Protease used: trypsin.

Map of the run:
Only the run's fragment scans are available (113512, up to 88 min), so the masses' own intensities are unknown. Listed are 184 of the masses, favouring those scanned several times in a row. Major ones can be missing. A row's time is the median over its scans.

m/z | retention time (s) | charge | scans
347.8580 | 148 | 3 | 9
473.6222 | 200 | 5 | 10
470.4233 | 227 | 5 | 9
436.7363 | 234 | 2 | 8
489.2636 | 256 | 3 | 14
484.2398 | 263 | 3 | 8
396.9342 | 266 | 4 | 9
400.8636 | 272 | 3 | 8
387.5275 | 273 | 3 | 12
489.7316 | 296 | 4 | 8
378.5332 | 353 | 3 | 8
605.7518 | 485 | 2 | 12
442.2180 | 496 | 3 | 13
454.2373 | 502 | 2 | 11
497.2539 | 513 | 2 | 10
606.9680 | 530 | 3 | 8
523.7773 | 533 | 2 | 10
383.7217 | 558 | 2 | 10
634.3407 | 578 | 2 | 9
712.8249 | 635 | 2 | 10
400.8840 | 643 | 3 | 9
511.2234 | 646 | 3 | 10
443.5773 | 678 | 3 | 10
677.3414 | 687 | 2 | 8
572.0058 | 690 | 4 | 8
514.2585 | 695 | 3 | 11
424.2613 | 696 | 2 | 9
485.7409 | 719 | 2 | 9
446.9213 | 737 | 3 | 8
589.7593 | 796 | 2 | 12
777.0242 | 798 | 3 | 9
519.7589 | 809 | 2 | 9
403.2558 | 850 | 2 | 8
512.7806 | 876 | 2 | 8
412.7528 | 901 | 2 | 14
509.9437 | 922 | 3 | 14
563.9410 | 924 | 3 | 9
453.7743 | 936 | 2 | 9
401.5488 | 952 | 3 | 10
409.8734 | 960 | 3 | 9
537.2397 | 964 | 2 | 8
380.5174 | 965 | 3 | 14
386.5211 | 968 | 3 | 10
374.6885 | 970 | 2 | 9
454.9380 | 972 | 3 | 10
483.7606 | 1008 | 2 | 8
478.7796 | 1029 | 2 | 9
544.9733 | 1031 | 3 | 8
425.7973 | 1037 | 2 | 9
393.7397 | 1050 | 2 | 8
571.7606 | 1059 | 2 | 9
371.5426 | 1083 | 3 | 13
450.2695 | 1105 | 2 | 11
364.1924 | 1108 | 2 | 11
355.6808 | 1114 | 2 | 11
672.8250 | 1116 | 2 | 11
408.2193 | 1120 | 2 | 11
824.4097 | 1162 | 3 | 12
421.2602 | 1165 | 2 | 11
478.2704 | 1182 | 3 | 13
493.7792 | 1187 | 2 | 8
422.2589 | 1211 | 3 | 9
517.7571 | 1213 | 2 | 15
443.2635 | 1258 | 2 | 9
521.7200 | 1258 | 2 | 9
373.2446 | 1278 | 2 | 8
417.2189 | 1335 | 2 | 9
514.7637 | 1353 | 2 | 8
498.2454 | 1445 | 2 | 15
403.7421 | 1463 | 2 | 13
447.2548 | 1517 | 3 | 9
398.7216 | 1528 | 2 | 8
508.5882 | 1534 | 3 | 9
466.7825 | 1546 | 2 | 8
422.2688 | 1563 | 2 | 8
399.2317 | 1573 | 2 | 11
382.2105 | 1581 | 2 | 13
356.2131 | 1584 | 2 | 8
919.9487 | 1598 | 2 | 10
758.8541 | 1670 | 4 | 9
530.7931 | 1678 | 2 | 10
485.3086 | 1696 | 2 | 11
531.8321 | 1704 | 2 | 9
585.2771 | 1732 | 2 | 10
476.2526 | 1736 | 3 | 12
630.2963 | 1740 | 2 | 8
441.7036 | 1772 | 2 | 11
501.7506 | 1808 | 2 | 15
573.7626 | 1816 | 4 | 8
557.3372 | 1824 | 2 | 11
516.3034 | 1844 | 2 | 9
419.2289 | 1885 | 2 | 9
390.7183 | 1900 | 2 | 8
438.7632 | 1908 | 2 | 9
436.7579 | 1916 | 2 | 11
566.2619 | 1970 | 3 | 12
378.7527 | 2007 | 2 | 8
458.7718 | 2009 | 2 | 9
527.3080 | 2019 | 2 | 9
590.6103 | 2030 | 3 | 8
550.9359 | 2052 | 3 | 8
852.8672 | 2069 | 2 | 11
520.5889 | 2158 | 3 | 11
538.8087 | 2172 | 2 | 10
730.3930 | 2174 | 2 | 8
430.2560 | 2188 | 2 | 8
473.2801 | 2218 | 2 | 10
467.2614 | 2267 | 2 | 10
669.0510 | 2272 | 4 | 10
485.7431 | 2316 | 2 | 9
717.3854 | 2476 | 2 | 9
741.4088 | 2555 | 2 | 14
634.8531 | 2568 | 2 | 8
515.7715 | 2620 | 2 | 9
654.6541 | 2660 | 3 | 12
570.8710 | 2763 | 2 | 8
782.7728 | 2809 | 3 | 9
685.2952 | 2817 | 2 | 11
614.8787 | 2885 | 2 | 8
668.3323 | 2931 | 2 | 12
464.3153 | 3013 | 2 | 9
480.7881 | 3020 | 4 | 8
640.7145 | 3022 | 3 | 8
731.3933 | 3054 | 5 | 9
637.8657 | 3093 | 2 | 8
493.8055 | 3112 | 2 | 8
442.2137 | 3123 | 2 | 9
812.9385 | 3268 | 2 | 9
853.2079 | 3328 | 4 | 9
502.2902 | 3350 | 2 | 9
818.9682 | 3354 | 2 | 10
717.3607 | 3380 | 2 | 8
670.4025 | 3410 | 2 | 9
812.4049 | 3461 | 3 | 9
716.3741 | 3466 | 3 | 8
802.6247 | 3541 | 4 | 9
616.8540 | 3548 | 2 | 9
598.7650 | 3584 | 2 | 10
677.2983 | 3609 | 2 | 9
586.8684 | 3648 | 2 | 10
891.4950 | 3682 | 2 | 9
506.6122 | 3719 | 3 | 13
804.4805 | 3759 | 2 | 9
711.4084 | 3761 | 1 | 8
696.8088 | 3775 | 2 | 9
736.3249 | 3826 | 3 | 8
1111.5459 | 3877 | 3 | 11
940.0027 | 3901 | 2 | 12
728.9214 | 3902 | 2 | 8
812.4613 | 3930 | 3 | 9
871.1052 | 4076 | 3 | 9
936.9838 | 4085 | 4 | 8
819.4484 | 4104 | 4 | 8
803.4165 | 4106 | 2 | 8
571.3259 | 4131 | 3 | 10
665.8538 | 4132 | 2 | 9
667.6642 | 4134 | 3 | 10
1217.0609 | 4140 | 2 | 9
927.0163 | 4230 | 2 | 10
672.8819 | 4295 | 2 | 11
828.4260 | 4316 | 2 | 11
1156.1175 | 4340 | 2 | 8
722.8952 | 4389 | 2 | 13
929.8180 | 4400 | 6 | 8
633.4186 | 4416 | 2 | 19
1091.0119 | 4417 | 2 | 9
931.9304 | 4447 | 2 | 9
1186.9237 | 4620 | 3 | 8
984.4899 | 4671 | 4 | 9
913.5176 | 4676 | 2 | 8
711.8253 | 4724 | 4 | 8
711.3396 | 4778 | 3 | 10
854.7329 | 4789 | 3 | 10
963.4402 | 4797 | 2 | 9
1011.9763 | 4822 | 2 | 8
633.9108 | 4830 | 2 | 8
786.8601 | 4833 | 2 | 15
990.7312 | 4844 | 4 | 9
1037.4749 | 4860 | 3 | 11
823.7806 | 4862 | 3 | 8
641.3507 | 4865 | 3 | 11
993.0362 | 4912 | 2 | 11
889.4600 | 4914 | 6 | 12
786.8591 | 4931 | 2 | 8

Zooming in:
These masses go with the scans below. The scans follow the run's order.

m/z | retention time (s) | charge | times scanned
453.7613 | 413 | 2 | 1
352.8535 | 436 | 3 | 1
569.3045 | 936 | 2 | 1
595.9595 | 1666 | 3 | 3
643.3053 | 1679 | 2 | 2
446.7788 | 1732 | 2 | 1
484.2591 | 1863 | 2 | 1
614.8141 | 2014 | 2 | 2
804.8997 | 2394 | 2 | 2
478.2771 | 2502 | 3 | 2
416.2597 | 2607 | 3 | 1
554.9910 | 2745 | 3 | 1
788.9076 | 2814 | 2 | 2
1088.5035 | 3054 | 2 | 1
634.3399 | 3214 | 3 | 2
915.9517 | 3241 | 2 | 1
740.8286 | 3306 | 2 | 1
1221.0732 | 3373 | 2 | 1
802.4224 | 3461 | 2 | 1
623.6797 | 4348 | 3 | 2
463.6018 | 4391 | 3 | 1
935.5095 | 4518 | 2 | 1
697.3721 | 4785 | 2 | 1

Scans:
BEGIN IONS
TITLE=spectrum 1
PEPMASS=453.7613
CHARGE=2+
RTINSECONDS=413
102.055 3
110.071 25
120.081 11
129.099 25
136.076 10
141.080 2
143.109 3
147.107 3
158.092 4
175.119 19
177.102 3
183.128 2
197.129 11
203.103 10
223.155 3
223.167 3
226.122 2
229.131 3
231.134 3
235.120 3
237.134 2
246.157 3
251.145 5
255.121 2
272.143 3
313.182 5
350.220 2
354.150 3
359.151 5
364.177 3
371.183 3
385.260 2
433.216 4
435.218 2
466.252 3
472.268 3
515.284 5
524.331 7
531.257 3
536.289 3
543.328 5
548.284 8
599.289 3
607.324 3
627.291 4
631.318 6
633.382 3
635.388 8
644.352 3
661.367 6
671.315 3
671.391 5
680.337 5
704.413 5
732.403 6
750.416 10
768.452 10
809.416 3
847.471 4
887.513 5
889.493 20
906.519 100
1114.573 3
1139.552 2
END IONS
Proposed peptides:
#1 RDYIIAR, confident
Identified fragments: 175.119 y1 +R; 246.157 y2 +A; 635.388 y5 +YII; 750.416 y6 +D; 548.284 b4; 661.367 b5 +I; 732.403 b6 +A; 158.092 y1-NH3; 229.131 y2-NH3; 531.257 b4-NH3; 704.413 a6; 906.519 p; 136.076 imm Y

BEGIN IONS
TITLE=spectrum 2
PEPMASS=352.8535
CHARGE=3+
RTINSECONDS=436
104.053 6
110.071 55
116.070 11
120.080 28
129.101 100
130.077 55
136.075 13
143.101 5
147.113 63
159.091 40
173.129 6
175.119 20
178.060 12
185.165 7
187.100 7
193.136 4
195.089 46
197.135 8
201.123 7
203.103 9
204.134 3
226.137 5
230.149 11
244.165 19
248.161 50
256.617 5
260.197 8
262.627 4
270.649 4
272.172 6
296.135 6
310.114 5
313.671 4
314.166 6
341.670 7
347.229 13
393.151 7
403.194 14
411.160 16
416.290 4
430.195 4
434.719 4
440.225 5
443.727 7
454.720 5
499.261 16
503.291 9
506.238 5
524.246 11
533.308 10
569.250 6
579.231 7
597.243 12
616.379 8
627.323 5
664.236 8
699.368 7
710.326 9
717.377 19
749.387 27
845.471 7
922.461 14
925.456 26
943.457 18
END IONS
Proposed peptides:
#1 LGHTDWVTK, confident
Identified fragments: 147.113 y1 +K; 248.161 y2 +T; 347.229 y3 +V; 533.308 y4 +W; 749.387 y6 +TD; 443.727 y7^2+ +H; 943.457 y8 +G; 524.246 b5; 262.627 b5^2+; 710.326 b6 +W; 129.101 y1-H2O; 230.149 y2-H2O; 116.070 y2-NH3^2+; 434.719 y7-H2O^2+; 925.456 y8-H2O; 506.238 b5-H2O; 296.135 int(GHT); 411.160 int(GHTD); 110.071 imm H; 159.091 imm W

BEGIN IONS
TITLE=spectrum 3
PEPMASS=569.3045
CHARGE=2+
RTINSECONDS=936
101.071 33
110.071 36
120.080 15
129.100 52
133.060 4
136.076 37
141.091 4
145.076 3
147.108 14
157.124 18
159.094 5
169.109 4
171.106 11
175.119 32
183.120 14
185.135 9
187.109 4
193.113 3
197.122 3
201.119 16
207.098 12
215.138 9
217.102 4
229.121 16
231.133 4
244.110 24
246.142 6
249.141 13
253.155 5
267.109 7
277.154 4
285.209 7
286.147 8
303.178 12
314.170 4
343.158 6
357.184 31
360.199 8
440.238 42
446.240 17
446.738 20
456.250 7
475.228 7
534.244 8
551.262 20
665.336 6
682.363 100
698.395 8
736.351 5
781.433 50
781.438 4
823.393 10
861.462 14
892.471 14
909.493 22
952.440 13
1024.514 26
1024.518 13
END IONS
Proposed peptides:
#1 LDQVLEHQR, confident
Identified fragments: 175.119 y1 +R; 303.178 y2 +Q; 440.238 y3 +H; 682.363 y5 +LE; 781.433 y6 +V; 909.493 y7 +Q; 1024.518 y8 +D; 229.121 b2 +LD; 456.250 b4 +QV; 665.336 y5-NH3; 892.471 y7-NH3; 446.240 y7-H2O^2+; 446.738 y7-NH3^2+; 267.109 int(EH); 101.071 imm Q; 110.071 imm H

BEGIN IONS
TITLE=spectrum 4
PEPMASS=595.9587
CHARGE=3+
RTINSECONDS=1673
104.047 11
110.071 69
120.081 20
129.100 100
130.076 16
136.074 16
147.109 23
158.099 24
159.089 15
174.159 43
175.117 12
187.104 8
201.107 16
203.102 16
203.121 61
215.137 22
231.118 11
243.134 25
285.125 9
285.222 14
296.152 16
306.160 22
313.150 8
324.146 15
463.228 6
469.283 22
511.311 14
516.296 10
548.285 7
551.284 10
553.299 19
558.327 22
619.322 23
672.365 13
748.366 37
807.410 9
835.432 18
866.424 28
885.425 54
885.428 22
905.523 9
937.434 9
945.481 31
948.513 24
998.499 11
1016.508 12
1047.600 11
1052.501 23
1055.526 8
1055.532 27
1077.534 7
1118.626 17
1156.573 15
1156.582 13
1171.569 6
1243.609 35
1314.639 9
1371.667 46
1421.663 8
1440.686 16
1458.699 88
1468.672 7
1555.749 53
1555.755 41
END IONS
Proposed peptides:
#1 MVPSGASTGIHEALEMR, confident
Identified fragments: 175.117 y1 +R; 306.160 y2 +M; 548.285 y4 +LE; 619.322 y5 +A; 748.366 y6 +E; 885.425 y7 +H; 998.499 y8 +I; 1055.532 y9 +G; 1156.582 y10 +T; 1243.609 y11 +S; 1314.639 y12 +A; 1371.667 y13 +G; 1458.699 y14 +S; 1555.755 y15 +P; 231.118 b2 +MV; 1440.686 y14-H2O; 203.121 a2; 215.137 int(LE-CO); 243.134 int(LE); 313.150 int(PSGA); 110.071 imm H

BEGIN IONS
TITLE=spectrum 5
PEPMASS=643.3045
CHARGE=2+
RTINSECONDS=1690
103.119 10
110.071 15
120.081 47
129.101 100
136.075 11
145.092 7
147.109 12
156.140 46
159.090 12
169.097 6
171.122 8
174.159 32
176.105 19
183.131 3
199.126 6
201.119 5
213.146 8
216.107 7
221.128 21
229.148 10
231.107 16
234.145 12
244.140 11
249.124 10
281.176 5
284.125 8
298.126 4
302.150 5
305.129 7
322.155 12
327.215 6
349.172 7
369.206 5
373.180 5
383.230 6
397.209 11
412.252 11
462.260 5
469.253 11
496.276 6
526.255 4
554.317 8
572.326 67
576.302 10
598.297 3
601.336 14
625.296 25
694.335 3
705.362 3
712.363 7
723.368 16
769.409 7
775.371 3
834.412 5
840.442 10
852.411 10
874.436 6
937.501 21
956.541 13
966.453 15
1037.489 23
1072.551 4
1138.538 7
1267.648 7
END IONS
Proposed peptides:
#1 FTANEFNLDSK, confident
Identified fragments: 234.145 y2 +SK; 349.172 y3 +D; 462.260 y4 +L; 576.302 y5 +N; 723.368 y6 +F; 852.411 y7 +E; 966.453 y8 +N; 1037.489 y9 +A; 1138.538 y10 +T; 249.124 b2 +FT; 129.101 y1-H2O; 705.362 y6-H2O; 302.150 b3-H2O; 221.128 a2; 120.081 imm F

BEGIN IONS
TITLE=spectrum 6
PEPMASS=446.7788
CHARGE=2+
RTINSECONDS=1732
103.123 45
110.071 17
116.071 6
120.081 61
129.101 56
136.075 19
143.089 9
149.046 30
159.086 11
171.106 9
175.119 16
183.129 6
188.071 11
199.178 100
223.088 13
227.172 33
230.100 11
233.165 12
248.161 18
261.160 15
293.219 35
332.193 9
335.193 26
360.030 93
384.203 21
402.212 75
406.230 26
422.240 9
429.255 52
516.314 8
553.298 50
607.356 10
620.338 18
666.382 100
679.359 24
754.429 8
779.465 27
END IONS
Proposed peptides:
#1 IIIFASTK, confident
Identified fragments: 248.161 y2 +TK; 335.193 y3 +S; 406.230 y4 +A; 553.298 y5 +F; 666.382 y6 +I; 779.465 y7 +I; 129.101 y1-H2O; 199.178 a2; 233.165 int(IF-CO); 261.160 int(IF); 120.081 imm F

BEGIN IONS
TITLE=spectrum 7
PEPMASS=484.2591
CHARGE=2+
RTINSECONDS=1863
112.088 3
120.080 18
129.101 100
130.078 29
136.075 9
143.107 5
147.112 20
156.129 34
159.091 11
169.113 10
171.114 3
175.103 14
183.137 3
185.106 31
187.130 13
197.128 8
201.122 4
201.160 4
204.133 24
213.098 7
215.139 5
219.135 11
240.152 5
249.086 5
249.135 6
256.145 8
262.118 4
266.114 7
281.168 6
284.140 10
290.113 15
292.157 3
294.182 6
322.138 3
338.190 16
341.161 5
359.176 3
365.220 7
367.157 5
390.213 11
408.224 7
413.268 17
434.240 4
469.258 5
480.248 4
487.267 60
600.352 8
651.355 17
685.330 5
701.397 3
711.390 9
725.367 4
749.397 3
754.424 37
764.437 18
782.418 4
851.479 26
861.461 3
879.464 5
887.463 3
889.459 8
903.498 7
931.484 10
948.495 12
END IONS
Proposed peptides:
#1 VTSLSEGFK, possible
#2 SDRKEGFK as its M+1 isotope, unlikely
The evidence is split between these peptides.
Identified fragments (best match): 147.112 y1 +K; 294.182 y2 +F; 480.248 y4 +EG; 284.140 y5^2+ +S; 201.122 b2 +VT; 129.101 y1-H2O; 120.080 imm F

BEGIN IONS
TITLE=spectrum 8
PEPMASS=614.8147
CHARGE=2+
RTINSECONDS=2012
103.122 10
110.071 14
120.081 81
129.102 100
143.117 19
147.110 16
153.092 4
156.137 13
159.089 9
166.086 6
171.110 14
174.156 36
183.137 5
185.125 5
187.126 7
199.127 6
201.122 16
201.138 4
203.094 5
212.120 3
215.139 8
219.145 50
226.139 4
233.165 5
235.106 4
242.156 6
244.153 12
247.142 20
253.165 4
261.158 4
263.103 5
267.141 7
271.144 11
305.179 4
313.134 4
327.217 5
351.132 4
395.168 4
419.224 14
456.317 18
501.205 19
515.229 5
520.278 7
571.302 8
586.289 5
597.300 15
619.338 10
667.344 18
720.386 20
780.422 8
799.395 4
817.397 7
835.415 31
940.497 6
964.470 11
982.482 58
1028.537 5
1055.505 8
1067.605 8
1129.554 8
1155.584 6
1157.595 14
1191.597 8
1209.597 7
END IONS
Proposed peptides:
#1 VFFDTSINGTK, confident
Identified fragments: 147.110 y1 +K; 305.179 y3 +GT; 419.224 y4 +N; 619.338 y6 +SI; 720.386 y7 +T; 835.415 y8 +D; 982.482 y9 +F; 1129.554 y10 +F; 247.142 b2 +VF; 129.102 y1-H2O; 817.397 y8-H2O; 964.470 y9-H2O; 219.145 a2; 120.081 imm F

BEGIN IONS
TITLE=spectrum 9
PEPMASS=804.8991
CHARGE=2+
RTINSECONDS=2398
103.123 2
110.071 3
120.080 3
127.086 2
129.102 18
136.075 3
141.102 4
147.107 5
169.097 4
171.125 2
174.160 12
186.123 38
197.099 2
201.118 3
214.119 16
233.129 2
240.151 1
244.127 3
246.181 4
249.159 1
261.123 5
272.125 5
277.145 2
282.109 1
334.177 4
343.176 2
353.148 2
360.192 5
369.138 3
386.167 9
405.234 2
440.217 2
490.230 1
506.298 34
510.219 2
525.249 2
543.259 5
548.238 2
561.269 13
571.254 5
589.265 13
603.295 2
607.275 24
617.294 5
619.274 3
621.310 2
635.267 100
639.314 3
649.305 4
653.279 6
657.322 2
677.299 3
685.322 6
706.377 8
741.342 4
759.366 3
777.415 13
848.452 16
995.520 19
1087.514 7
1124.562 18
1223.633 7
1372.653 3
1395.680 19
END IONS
Proposed peptides:
#1 NVGDVEFAAAEPYVK, confident
Identified fragments: 246.181 y2 +VK; 506.298 y4 +PY; 706.377 y6 +AE; 777.415 y7 +A; 848.452 y8 +A; 995.520 y9 +F; 1124.562 y10 +E; 1223.633 y11 +V; 1395.680 y13 +GD; 214.119 b2 +NV; 386.167 b4 +GD; 129.102 y1-H2O; 369.138 b4-NH3; 186.123 a2; 233.129 int(PY-CO); 261.123 int(PY); 272.125 int(VGD); 360.192 int(PYV); 120.080 imm F; 136.075 imm Y

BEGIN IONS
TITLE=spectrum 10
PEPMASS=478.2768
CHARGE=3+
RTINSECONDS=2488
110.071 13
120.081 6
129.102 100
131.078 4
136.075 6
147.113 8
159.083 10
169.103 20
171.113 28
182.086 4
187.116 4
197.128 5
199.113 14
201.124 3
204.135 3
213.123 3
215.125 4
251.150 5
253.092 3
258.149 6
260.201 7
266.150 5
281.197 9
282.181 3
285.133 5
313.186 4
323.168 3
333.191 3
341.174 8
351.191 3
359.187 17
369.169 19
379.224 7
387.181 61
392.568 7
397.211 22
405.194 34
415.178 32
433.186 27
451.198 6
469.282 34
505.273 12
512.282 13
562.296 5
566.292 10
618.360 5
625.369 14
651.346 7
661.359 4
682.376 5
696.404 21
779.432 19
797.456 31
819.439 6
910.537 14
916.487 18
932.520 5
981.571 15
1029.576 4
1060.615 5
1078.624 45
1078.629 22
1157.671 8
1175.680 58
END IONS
Proposed peptides:
#1 GVTPPAITALDHLK, confident
Identified fragments: 147.113 y1 +K; 512.282 y4 +DHL; 625.369 y5 +L; 313.186 y5^2+; 696.404 y6 +A; 797.456 y7 +T; 910.537 y8 +I; 981.571 y9 +A; 1078.624 y10 +P; 1175.680 y11 +P; 392.568 y11^3+; 258.149 b3 +GVT; 779.432 y7-H2O; 1060.615 y10-H2O; 1157.671 y11-H2O; 505.273 b6-H2O; 618.360 b7-H2O; 129.102 a2; 201.124 int(VT); 251.150 int(HL); 253.092 int(DH); 266.150 int(PPA); 282.181 int(PAI); 110.071 imm H

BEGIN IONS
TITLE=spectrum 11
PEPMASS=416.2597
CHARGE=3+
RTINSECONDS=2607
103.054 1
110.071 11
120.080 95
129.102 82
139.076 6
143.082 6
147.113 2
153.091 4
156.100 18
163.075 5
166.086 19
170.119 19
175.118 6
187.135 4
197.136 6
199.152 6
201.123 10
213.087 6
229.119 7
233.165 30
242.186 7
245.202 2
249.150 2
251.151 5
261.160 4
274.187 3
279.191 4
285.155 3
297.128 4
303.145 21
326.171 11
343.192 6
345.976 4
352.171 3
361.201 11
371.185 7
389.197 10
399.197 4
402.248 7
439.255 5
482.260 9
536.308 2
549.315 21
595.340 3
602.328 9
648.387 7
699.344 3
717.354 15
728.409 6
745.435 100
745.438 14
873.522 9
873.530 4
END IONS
Proposed peptides:
#1 FILKPVFQVR, confident
Identified fragments: 175.118 y1 +R; 274.187 y2 +V; 402.248 y3 +Q; 549.315 y4 +F; 648.387 y5 +V; 745.435 y6 +P; 873.530 y7 +K; 261.160 b2 +FI; 728.409 y6-NH3; 233.165 a2; 242.186 int(LK); 120.080 imm F

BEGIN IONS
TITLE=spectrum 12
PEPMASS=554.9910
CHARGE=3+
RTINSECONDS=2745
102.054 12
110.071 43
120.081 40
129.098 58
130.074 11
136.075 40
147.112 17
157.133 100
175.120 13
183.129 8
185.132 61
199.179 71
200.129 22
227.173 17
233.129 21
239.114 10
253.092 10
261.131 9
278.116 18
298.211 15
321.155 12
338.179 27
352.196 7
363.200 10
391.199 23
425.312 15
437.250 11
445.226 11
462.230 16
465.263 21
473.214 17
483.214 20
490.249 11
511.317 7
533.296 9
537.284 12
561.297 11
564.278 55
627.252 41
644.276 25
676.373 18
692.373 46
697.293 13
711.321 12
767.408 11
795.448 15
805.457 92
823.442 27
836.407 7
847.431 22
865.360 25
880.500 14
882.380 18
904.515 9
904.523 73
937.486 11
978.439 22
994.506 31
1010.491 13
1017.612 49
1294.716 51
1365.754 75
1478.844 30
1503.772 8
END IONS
Proposed peptides:
#1 ALLAGGYLVLKPEYR, confident
Identified fragments: 175.120 y1 +R; 338.179 y2 +Y; 564.278 y4 +PE; 692.373 y5 +K; 805.457 y6 +L; 904.523 y7 +V; 1017.612 y8 +L; 1294.716 y11 +GGY; 1365.754 y12 +A; 1478.844 y13 +L; 185.132 b2 +AL; 298.211 b3 +L; 321.155 y2-NH3; 157.133 a2; 278.116 int(GGY); 391.199 int(GGYL); 102.054 imm E; 136.075 imm Y

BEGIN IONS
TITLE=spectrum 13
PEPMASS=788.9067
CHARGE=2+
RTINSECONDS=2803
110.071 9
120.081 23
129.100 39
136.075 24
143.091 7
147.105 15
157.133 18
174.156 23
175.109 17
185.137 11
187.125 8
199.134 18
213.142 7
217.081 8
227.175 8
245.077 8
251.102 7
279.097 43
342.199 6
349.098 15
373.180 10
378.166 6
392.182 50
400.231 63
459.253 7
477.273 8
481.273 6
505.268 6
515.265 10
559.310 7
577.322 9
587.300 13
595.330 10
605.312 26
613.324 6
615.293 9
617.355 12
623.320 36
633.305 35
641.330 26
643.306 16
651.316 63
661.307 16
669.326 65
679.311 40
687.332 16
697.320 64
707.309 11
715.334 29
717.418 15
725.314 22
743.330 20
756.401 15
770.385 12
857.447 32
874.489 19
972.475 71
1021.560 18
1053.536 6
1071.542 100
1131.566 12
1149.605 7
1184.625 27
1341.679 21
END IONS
Proposed peptides:
#1 YDLIVDTLQDPQR as its M+1 isotope, confident
Identified fragments: 400.231 y3 +PQR; 756.401 y6 +LQD; 857.447 y7 +T; 972.475 y8 +D; 1071.542 y9 +V; 1184.625 y10 +I; 279.097 b2 +YD; 392.182 b3 +L; 505.268 b4 +I; 1053.536 y9-H2O; 251.102 a2; 477.273 a4; 136.075 imm Y

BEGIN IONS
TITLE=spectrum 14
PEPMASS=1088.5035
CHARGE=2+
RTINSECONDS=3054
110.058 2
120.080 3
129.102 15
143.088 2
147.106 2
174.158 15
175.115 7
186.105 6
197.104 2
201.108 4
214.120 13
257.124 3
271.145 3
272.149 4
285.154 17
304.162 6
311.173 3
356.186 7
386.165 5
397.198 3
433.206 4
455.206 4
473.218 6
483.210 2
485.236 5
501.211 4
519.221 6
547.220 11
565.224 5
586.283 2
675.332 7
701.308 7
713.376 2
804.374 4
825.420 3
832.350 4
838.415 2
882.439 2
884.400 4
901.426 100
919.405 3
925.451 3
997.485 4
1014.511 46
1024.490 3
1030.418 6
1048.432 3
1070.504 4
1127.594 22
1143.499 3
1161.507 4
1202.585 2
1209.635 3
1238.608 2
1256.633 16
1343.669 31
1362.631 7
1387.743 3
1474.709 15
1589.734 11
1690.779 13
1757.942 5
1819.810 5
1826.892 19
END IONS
Proposed peptides:
#1 VNAAETDMSEILPEEIEER as its M+1 isotope, probable
Identified fragments: 304.162 y2 +ER; 433.206 y3 +E; 675.332 y5 +EI; 804.374 y6 +E; 901.426 y7 +P; 1014.511 y8 +L; 1127.594 y9 +I; 1256.633 y10 +E; 1343.669 y11 +S; 1474.709 y12 +M; 1589.734 y13 +D; 1690.779 y14 +T; 1819.810 y15 +E; 214.120 b2 +VN; 285.154 b3 +A; 485.236 b5 +AE; 586.283 b6 +T; 701.308 b7 +D; 832.350 b8 +M; 1048.432 b10 +SE; 1161.507 b11 +I; 884.400 y7-NH3; 997.485 y8-NH3; 1030.418 b10-H2O; 1143.499 b11-H2O; 257.124 int(NAA); 386.165 int(NAAE)

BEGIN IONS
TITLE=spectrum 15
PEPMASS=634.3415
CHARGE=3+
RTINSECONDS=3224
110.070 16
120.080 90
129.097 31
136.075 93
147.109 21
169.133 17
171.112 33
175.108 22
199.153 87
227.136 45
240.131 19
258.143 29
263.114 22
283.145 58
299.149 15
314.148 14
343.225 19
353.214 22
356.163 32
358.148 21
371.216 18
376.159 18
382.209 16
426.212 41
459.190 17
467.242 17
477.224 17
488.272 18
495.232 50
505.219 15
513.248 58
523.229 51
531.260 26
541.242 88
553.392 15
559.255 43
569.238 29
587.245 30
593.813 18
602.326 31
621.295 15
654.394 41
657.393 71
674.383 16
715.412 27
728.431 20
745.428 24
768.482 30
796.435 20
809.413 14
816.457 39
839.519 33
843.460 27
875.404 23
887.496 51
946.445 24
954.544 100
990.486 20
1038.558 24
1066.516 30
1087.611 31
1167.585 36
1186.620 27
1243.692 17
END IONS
Proposed peptides:
#1 LIEVM[Oxidation]LPVM[Oxidation]DAPSNLVK, probable
Identified fragments: 657.393 y6; 728.431 y7 +A; 843.460 y8 +D; 990.486 y9 +M[Oxidation]; 1186.620 y11 +PV; 593.813 y11^2+; 602.326 b5; 715.412 b6 +L

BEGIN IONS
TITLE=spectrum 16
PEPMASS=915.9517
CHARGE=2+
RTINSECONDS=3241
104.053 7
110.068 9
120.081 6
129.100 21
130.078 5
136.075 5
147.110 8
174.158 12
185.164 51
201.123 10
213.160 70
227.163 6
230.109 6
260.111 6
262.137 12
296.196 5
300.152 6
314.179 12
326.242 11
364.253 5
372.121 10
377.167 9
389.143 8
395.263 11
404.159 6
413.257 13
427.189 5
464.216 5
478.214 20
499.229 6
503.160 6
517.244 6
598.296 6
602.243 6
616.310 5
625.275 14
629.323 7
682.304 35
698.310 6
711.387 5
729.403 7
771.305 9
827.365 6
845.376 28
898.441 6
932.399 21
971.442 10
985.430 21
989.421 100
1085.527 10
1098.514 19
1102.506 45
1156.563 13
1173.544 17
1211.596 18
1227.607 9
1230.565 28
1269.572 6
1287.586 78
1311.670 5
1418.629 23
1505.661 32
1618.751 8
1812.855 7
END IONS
Proposed peptides:
#1 VLLSMGGAIGSYGFTDDK, confident
Identified fragments: 262.137 y2 +DK; 377.167 y3 +D; 478.214 y4 +T; 682.304 y6 +GF; 845.376 y7 +Y; 932.399 y8 +S; 989.421 y9 +G; 1102.506 y10 +I; 1173.544 y11 +A; 1230.565 y12 +G; 1287.586 y13 +G; 1418.629 y14 +M; 1505.661 y15 +S; 1618.751 y16 +L; 213.160 b2 +VL; 326.242 b3 +L; 729.403 b8; 827.365 y7-H2O; 1269.572 y13-H2O; 395.263 b4-H2O; 711.387 b8-H2O; 185.164 a2; 201.123 int(LS); 104.053 imm M; 120.081 imm F; 136.075 imm Y
Looks chimeric with: QMEMVILGTEYAGEMK, 2+, precursor 915.43. Ions: 464.216 y4; 985.430 y9; 1098.514 y10; 1211.596 y11

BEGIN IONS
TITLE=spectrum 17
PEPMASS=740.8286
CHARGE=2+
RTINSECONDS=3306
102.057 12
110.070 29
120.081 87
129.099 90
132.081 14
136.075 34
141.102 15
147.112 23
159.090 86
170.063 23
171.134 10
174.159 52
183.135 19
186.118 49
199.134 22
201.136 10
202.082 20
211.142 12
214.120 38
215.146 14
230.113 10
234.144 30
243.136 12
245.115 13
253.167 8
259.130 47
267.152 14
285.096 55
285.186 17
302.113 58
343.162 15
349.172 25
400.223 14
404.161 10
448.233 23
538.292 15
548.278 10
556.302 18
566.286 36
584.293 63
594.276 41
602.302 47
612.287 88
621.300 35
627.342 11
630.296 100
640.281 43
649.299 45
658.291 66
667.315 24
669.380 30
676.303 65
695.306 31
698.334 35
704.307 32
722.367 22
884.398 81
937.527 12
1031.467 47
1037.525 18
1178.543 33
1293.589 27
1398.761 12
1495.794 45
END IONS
Proposed peptides:
#1 WDFFGESYVDSK as its M+1 isotope, confident
Identified fragments: 147.112 y1 +K; 234.144 y2 +S; 349.172 y3 +D; 698.334 y6 +SYV; 884.398 y8 +GE; 1031.467 y9 +F; 1178.543 y10 +F; 302.113 b2 +WD; 594.276 y5-NH3; 120.081 imm F; 136.075 imm Y; 159.090 imm W

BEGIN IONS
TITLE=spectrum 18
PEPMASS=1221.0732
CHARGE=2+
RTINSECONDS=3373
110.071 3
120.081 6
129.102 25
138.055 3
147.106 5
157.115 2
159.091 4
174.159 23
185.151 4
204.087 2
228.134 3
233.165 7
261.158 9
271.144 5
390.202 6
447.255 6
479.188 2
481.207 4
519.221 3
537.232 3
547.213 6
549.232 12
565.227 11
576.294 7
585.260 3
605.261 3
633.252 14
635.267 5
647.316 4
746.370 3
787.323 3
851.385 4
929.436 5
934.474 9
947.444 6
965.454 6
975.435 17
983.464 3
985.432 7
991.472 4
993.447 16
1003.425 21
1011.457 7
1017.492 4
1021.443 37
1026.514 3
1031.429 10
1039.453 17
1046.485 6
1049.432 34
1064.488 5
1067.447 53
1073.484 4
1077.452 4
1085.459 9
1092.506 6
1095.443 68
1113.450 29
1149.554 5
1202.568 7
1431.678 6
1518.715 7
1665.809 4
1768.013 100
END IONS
Proposed peptides:
#1 FIEWAQFSGNYYGTTVESVNK as its M+1 isotope, probable
Identified fragments: 447.255 y4; 576.294 y5 +E; 934.474 y9; 1431.678 y13; 1518.715 y14 +S; 261.158 b2 +FI; 390.202 b3 +E; 647.316 b5 +WA; 129.102 y1-H2O; 991.472 b8-H2O; 233.165 a2; 120.081 imm F; 159.091 imm W

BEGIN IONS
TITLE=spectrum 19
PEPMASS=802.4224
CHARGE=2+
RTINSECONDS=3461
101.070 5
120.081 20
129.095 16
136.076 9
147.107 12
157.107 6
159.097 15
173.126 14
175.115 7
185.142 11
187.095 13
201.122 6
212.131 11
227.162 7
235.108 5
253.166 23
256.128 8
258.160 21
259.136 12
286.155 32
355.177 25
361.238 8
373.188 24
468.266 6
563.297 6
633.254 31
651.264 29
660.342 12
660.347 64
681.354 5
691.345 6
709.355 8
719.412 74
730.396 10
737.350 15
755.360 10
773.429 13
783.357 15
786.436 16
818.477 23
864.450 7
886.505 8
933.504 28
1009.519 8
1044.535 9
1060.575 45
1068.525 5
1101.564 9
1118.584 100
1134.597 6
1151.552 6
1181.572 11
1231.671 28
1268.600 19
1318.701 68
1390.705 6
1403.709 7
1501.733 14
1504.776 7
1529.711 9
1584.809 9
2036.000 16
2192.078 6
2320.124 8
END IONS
Proposed peptides:
#1 VWSIGQDVPNFTLK, probable
Identified fragments: 719.412 y6; 818.477 y7 +V; 933.504 y8 +D; 1118.584 y10 +GQ; 1231.671 y11 +I; 1318.701 y12 +S; 1504.776 y13 +W; 286.155 b2 +VW; 373.188 b3 +S; 1044.535 y9-NH3; 1101.564 y10-NH3; 355.177 b3-H2O; 468.266 b4-H2O; 258.160 a2; 201.122 int(SI); 101.070 imm Q; 120.081 imm F

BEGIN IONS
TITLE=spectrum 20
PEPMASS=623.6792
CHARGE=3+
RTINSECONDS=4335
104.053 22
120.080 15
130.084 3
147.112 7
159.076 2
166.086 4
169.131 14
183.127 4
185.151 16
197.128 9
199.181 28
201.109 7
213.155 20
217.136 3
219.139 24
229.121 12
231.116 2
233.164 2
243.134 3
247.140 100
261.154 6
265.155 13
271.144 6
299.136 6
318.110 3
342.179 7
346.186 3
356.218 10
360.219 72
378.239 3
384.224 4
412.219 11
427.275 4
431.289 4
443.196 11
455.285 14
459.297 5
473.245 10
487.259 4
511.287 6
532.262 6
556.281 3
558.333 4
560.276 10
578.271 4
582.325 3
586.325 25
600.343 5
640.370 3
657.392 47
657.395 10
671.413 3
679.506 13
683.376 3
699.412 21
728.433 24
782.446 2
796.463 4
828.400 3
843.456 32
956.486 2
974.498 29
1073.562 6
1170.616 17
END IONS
Relative to scan 15, the neutral mass is about 31.99 Da lighter. The peaks in common include scan 15's y6, y7 and y8.
Proposed peptides:
#1 LIEVMLPVMDAPSNLVK, confident
Identified fragments: 147.112 y1 +K; 657.392 y6; 728.433 y7 +A; 843.456 y8 +D; 974.498 y9 +M; 1073.562 y10 +V; 1170.616 y11 +P; 356.218 b3 +LIE; 455.285 b4 +V; 586.325 b5 +M; 699.412 b6 +L; 796.463 b7 +P; 640.370 y6-NH3; 956.486 y9-H2O; 199.181 a2; 558.333 a5; 671.413 a6; 299.136 int(PSN); 318.110 int(MDA); 412.219 int(PSNL); 443.196 int(PVMD); 473.245 int(IEVM); 511.287 int(PSNLV); 104.053 imm M

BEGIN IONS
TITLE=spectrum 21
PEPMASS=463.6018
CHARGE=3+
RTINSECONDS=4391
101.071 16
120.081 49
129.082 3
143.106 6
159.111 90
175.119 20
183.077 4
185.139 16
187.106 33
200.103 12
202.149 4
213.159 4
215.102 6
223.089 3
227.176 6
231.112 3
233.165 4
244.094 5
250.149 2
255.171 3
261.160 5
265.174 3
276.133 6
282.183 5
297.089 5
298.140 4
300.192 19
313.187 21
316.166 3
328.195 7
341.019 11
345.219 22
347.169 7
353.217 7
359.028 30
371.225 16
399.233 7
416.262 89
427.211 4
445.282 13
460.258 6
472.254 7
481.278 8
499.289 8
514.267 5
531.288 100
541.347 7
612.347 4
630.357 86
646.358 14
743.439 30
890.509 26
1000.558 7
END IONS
Proposed peptides:
#1 SVLAQFLVDAGIR, confident
Identified fragments: 175.119 y1 +R; 416.262 y4 +AGI; 531.288 y5 +D; 630.357 y6 +V; 743.439 y7 +L; 890.509 y8 +F; 187.106 b2 +SV; 300.192 b3 +L; 371.225 b4 +A; 499.289 b5 +Q; 646.358 b6 +F; 328.195 y3-NH3; 399.233 y4-NH3; 514.267 y5-NH3; 612.347 y6-H2O; 1000.558 y9-H2O; 282.183 b3-H2O; 353.217 b4-H2O; 481.278 b5-H2O; 159.111 a2; 200.103 int(AQ); 213.159 int(VL); 215.102 int(VD); 233.165 int(FL-CO); 244.094 int(DAG); 261.160 int(FL); 276.133 int(QF); 313.187 int(LAQ); 347.169 int(AQF); 460.258 int(LAQF); 101.071 imm Q; 120.081 imm F

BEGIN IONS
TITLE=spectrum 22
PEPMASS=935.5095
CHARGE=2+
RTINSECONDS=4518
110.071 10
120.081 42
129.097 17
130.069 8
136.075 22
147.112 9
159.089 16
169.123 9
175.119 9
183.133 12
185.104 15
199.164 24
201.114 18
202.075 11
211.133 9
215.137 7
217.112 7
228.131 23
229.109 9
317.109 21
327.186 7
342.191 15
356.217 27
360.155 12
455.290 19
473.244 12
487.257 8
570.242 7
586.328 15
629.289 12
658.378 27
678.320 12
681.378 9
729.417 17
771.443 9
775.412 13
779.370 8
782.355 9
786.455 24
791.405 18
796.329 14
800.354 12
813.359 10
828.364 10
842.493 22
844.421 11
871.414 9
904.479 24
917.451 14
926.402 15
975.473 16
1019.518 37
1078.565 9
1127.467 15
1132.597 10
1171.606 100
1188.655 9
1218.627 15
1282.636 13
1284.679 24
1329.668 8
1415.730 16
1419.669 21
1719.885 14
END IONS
Against scan 20, the neutral mass is about 0.99 Da heavier. Shared peaks include that scan's b3, b4, b5 and y1. Shifted by that mass: scan 20's y6 to 658.378, y7 to 729.417, y9 to 975.473, y11 to 1171.606.
Proposed peptides:
#1 LIEVMLPVMDAPSN[Deamidated]LVK, probable
Identified fragments: 147.112 y1 +K; 658.378 y6; 729.417 y7 +A; 975.473 y9 +MD; 1171.606 y11 +PV; 1284.679 y12 +L; 1415.730 y13 +M; 356.217 b3 +LIE; 455.290 b4 +V; 586.328 b5 +M; 473.244 int(IEVM)

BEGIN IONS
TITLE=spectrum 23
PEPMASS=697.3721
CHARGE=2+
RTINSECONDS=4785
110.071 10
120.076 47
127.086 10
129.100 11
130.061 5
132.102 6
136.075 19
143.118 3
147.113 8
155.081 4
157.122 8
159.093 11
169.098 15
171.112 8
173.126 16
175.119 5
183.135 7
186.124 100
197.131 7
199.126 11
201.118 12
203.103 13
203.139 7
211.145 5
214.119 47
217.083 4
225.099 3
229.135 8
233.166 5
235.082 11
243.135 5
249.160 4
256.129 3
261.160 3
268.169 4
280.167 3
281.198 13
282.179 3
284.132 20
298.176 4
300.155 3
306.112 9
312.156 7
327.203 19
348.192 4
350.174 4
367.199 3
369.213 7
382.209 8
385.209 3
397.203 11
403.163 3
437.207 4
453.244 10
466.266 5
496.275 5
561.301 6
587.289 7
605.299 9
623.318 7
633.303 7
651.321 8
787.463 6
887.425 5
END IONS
Proposed peptides:
#1 NVIFSPLSVSM[Oxidation]AL, confident
Identified fragments: 132.102 y1 +L; 203.139 y2 +A; 350.174 y3 +M[Oxidation]; 437.207 y4 +S; 214.119 b2 +NV; 327.203 b3 +I; 561.301 b5 +FS; 605.299 y6-H2O; 186.124 a2; 280.167 int(SPL-H2O); 298.176 int(SPL); 306.112 int(SM[Oxidation]A); 348.192 int(IFS); 385.209 int(SPLS)

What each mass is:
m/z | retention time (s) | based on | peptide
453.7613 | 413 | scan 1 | RDYIIAR
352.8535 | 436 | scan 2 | LGHTDWVTK
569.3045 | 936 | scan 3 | LDQVLEHQR
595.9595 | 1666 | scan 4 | MVPSGASTGIHEALEMR
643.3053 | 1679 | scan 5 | FTANEFNLDSK
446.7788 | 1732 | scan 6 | IIIFASTK
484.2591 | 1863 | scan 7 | VTSLSEGFK (only a guess)
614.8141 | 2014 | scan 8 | VFFDTSINGTK
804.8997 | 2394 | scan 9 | NVGDVEFAAAEPYVK
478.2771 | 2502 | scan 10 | GVTPPAITALDHLK
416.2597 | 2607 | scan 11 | FILKPVFQVR
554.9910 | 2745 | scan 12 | ALLAGGYLVLKPEYR
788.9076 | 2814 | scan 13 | YDLIVDTLQDPQR as its M+1 isotope
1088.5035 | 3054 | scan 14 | VNAAETDMSEILPEEIEER as its M+1 isotope
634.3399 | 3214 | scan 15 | LIEVM[Oxidation]LPVM[Oxidation]DAPSNLVK
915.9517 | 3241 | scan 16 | VLLSMGGAIGSYGFTDDK
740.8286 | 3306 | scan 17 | WDFFGESYVDSK as its M+1 isotope
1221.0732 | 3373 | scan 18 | FIEWAQFSGNYYGTTVESVNK as its M+1 isotope
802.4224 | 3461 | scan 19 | VWSIGQDVPNFTLK
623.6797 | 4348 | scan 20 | LIEVMLPVMDAPSNLVK
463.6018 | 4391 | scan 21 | SVLAQFLVDAGIR
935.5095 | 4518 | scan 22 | LIEVMLPVMDAPSN[Deamidated]LVK
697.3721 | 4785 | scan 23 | NVIFSPLSVSM[Oxidation]AL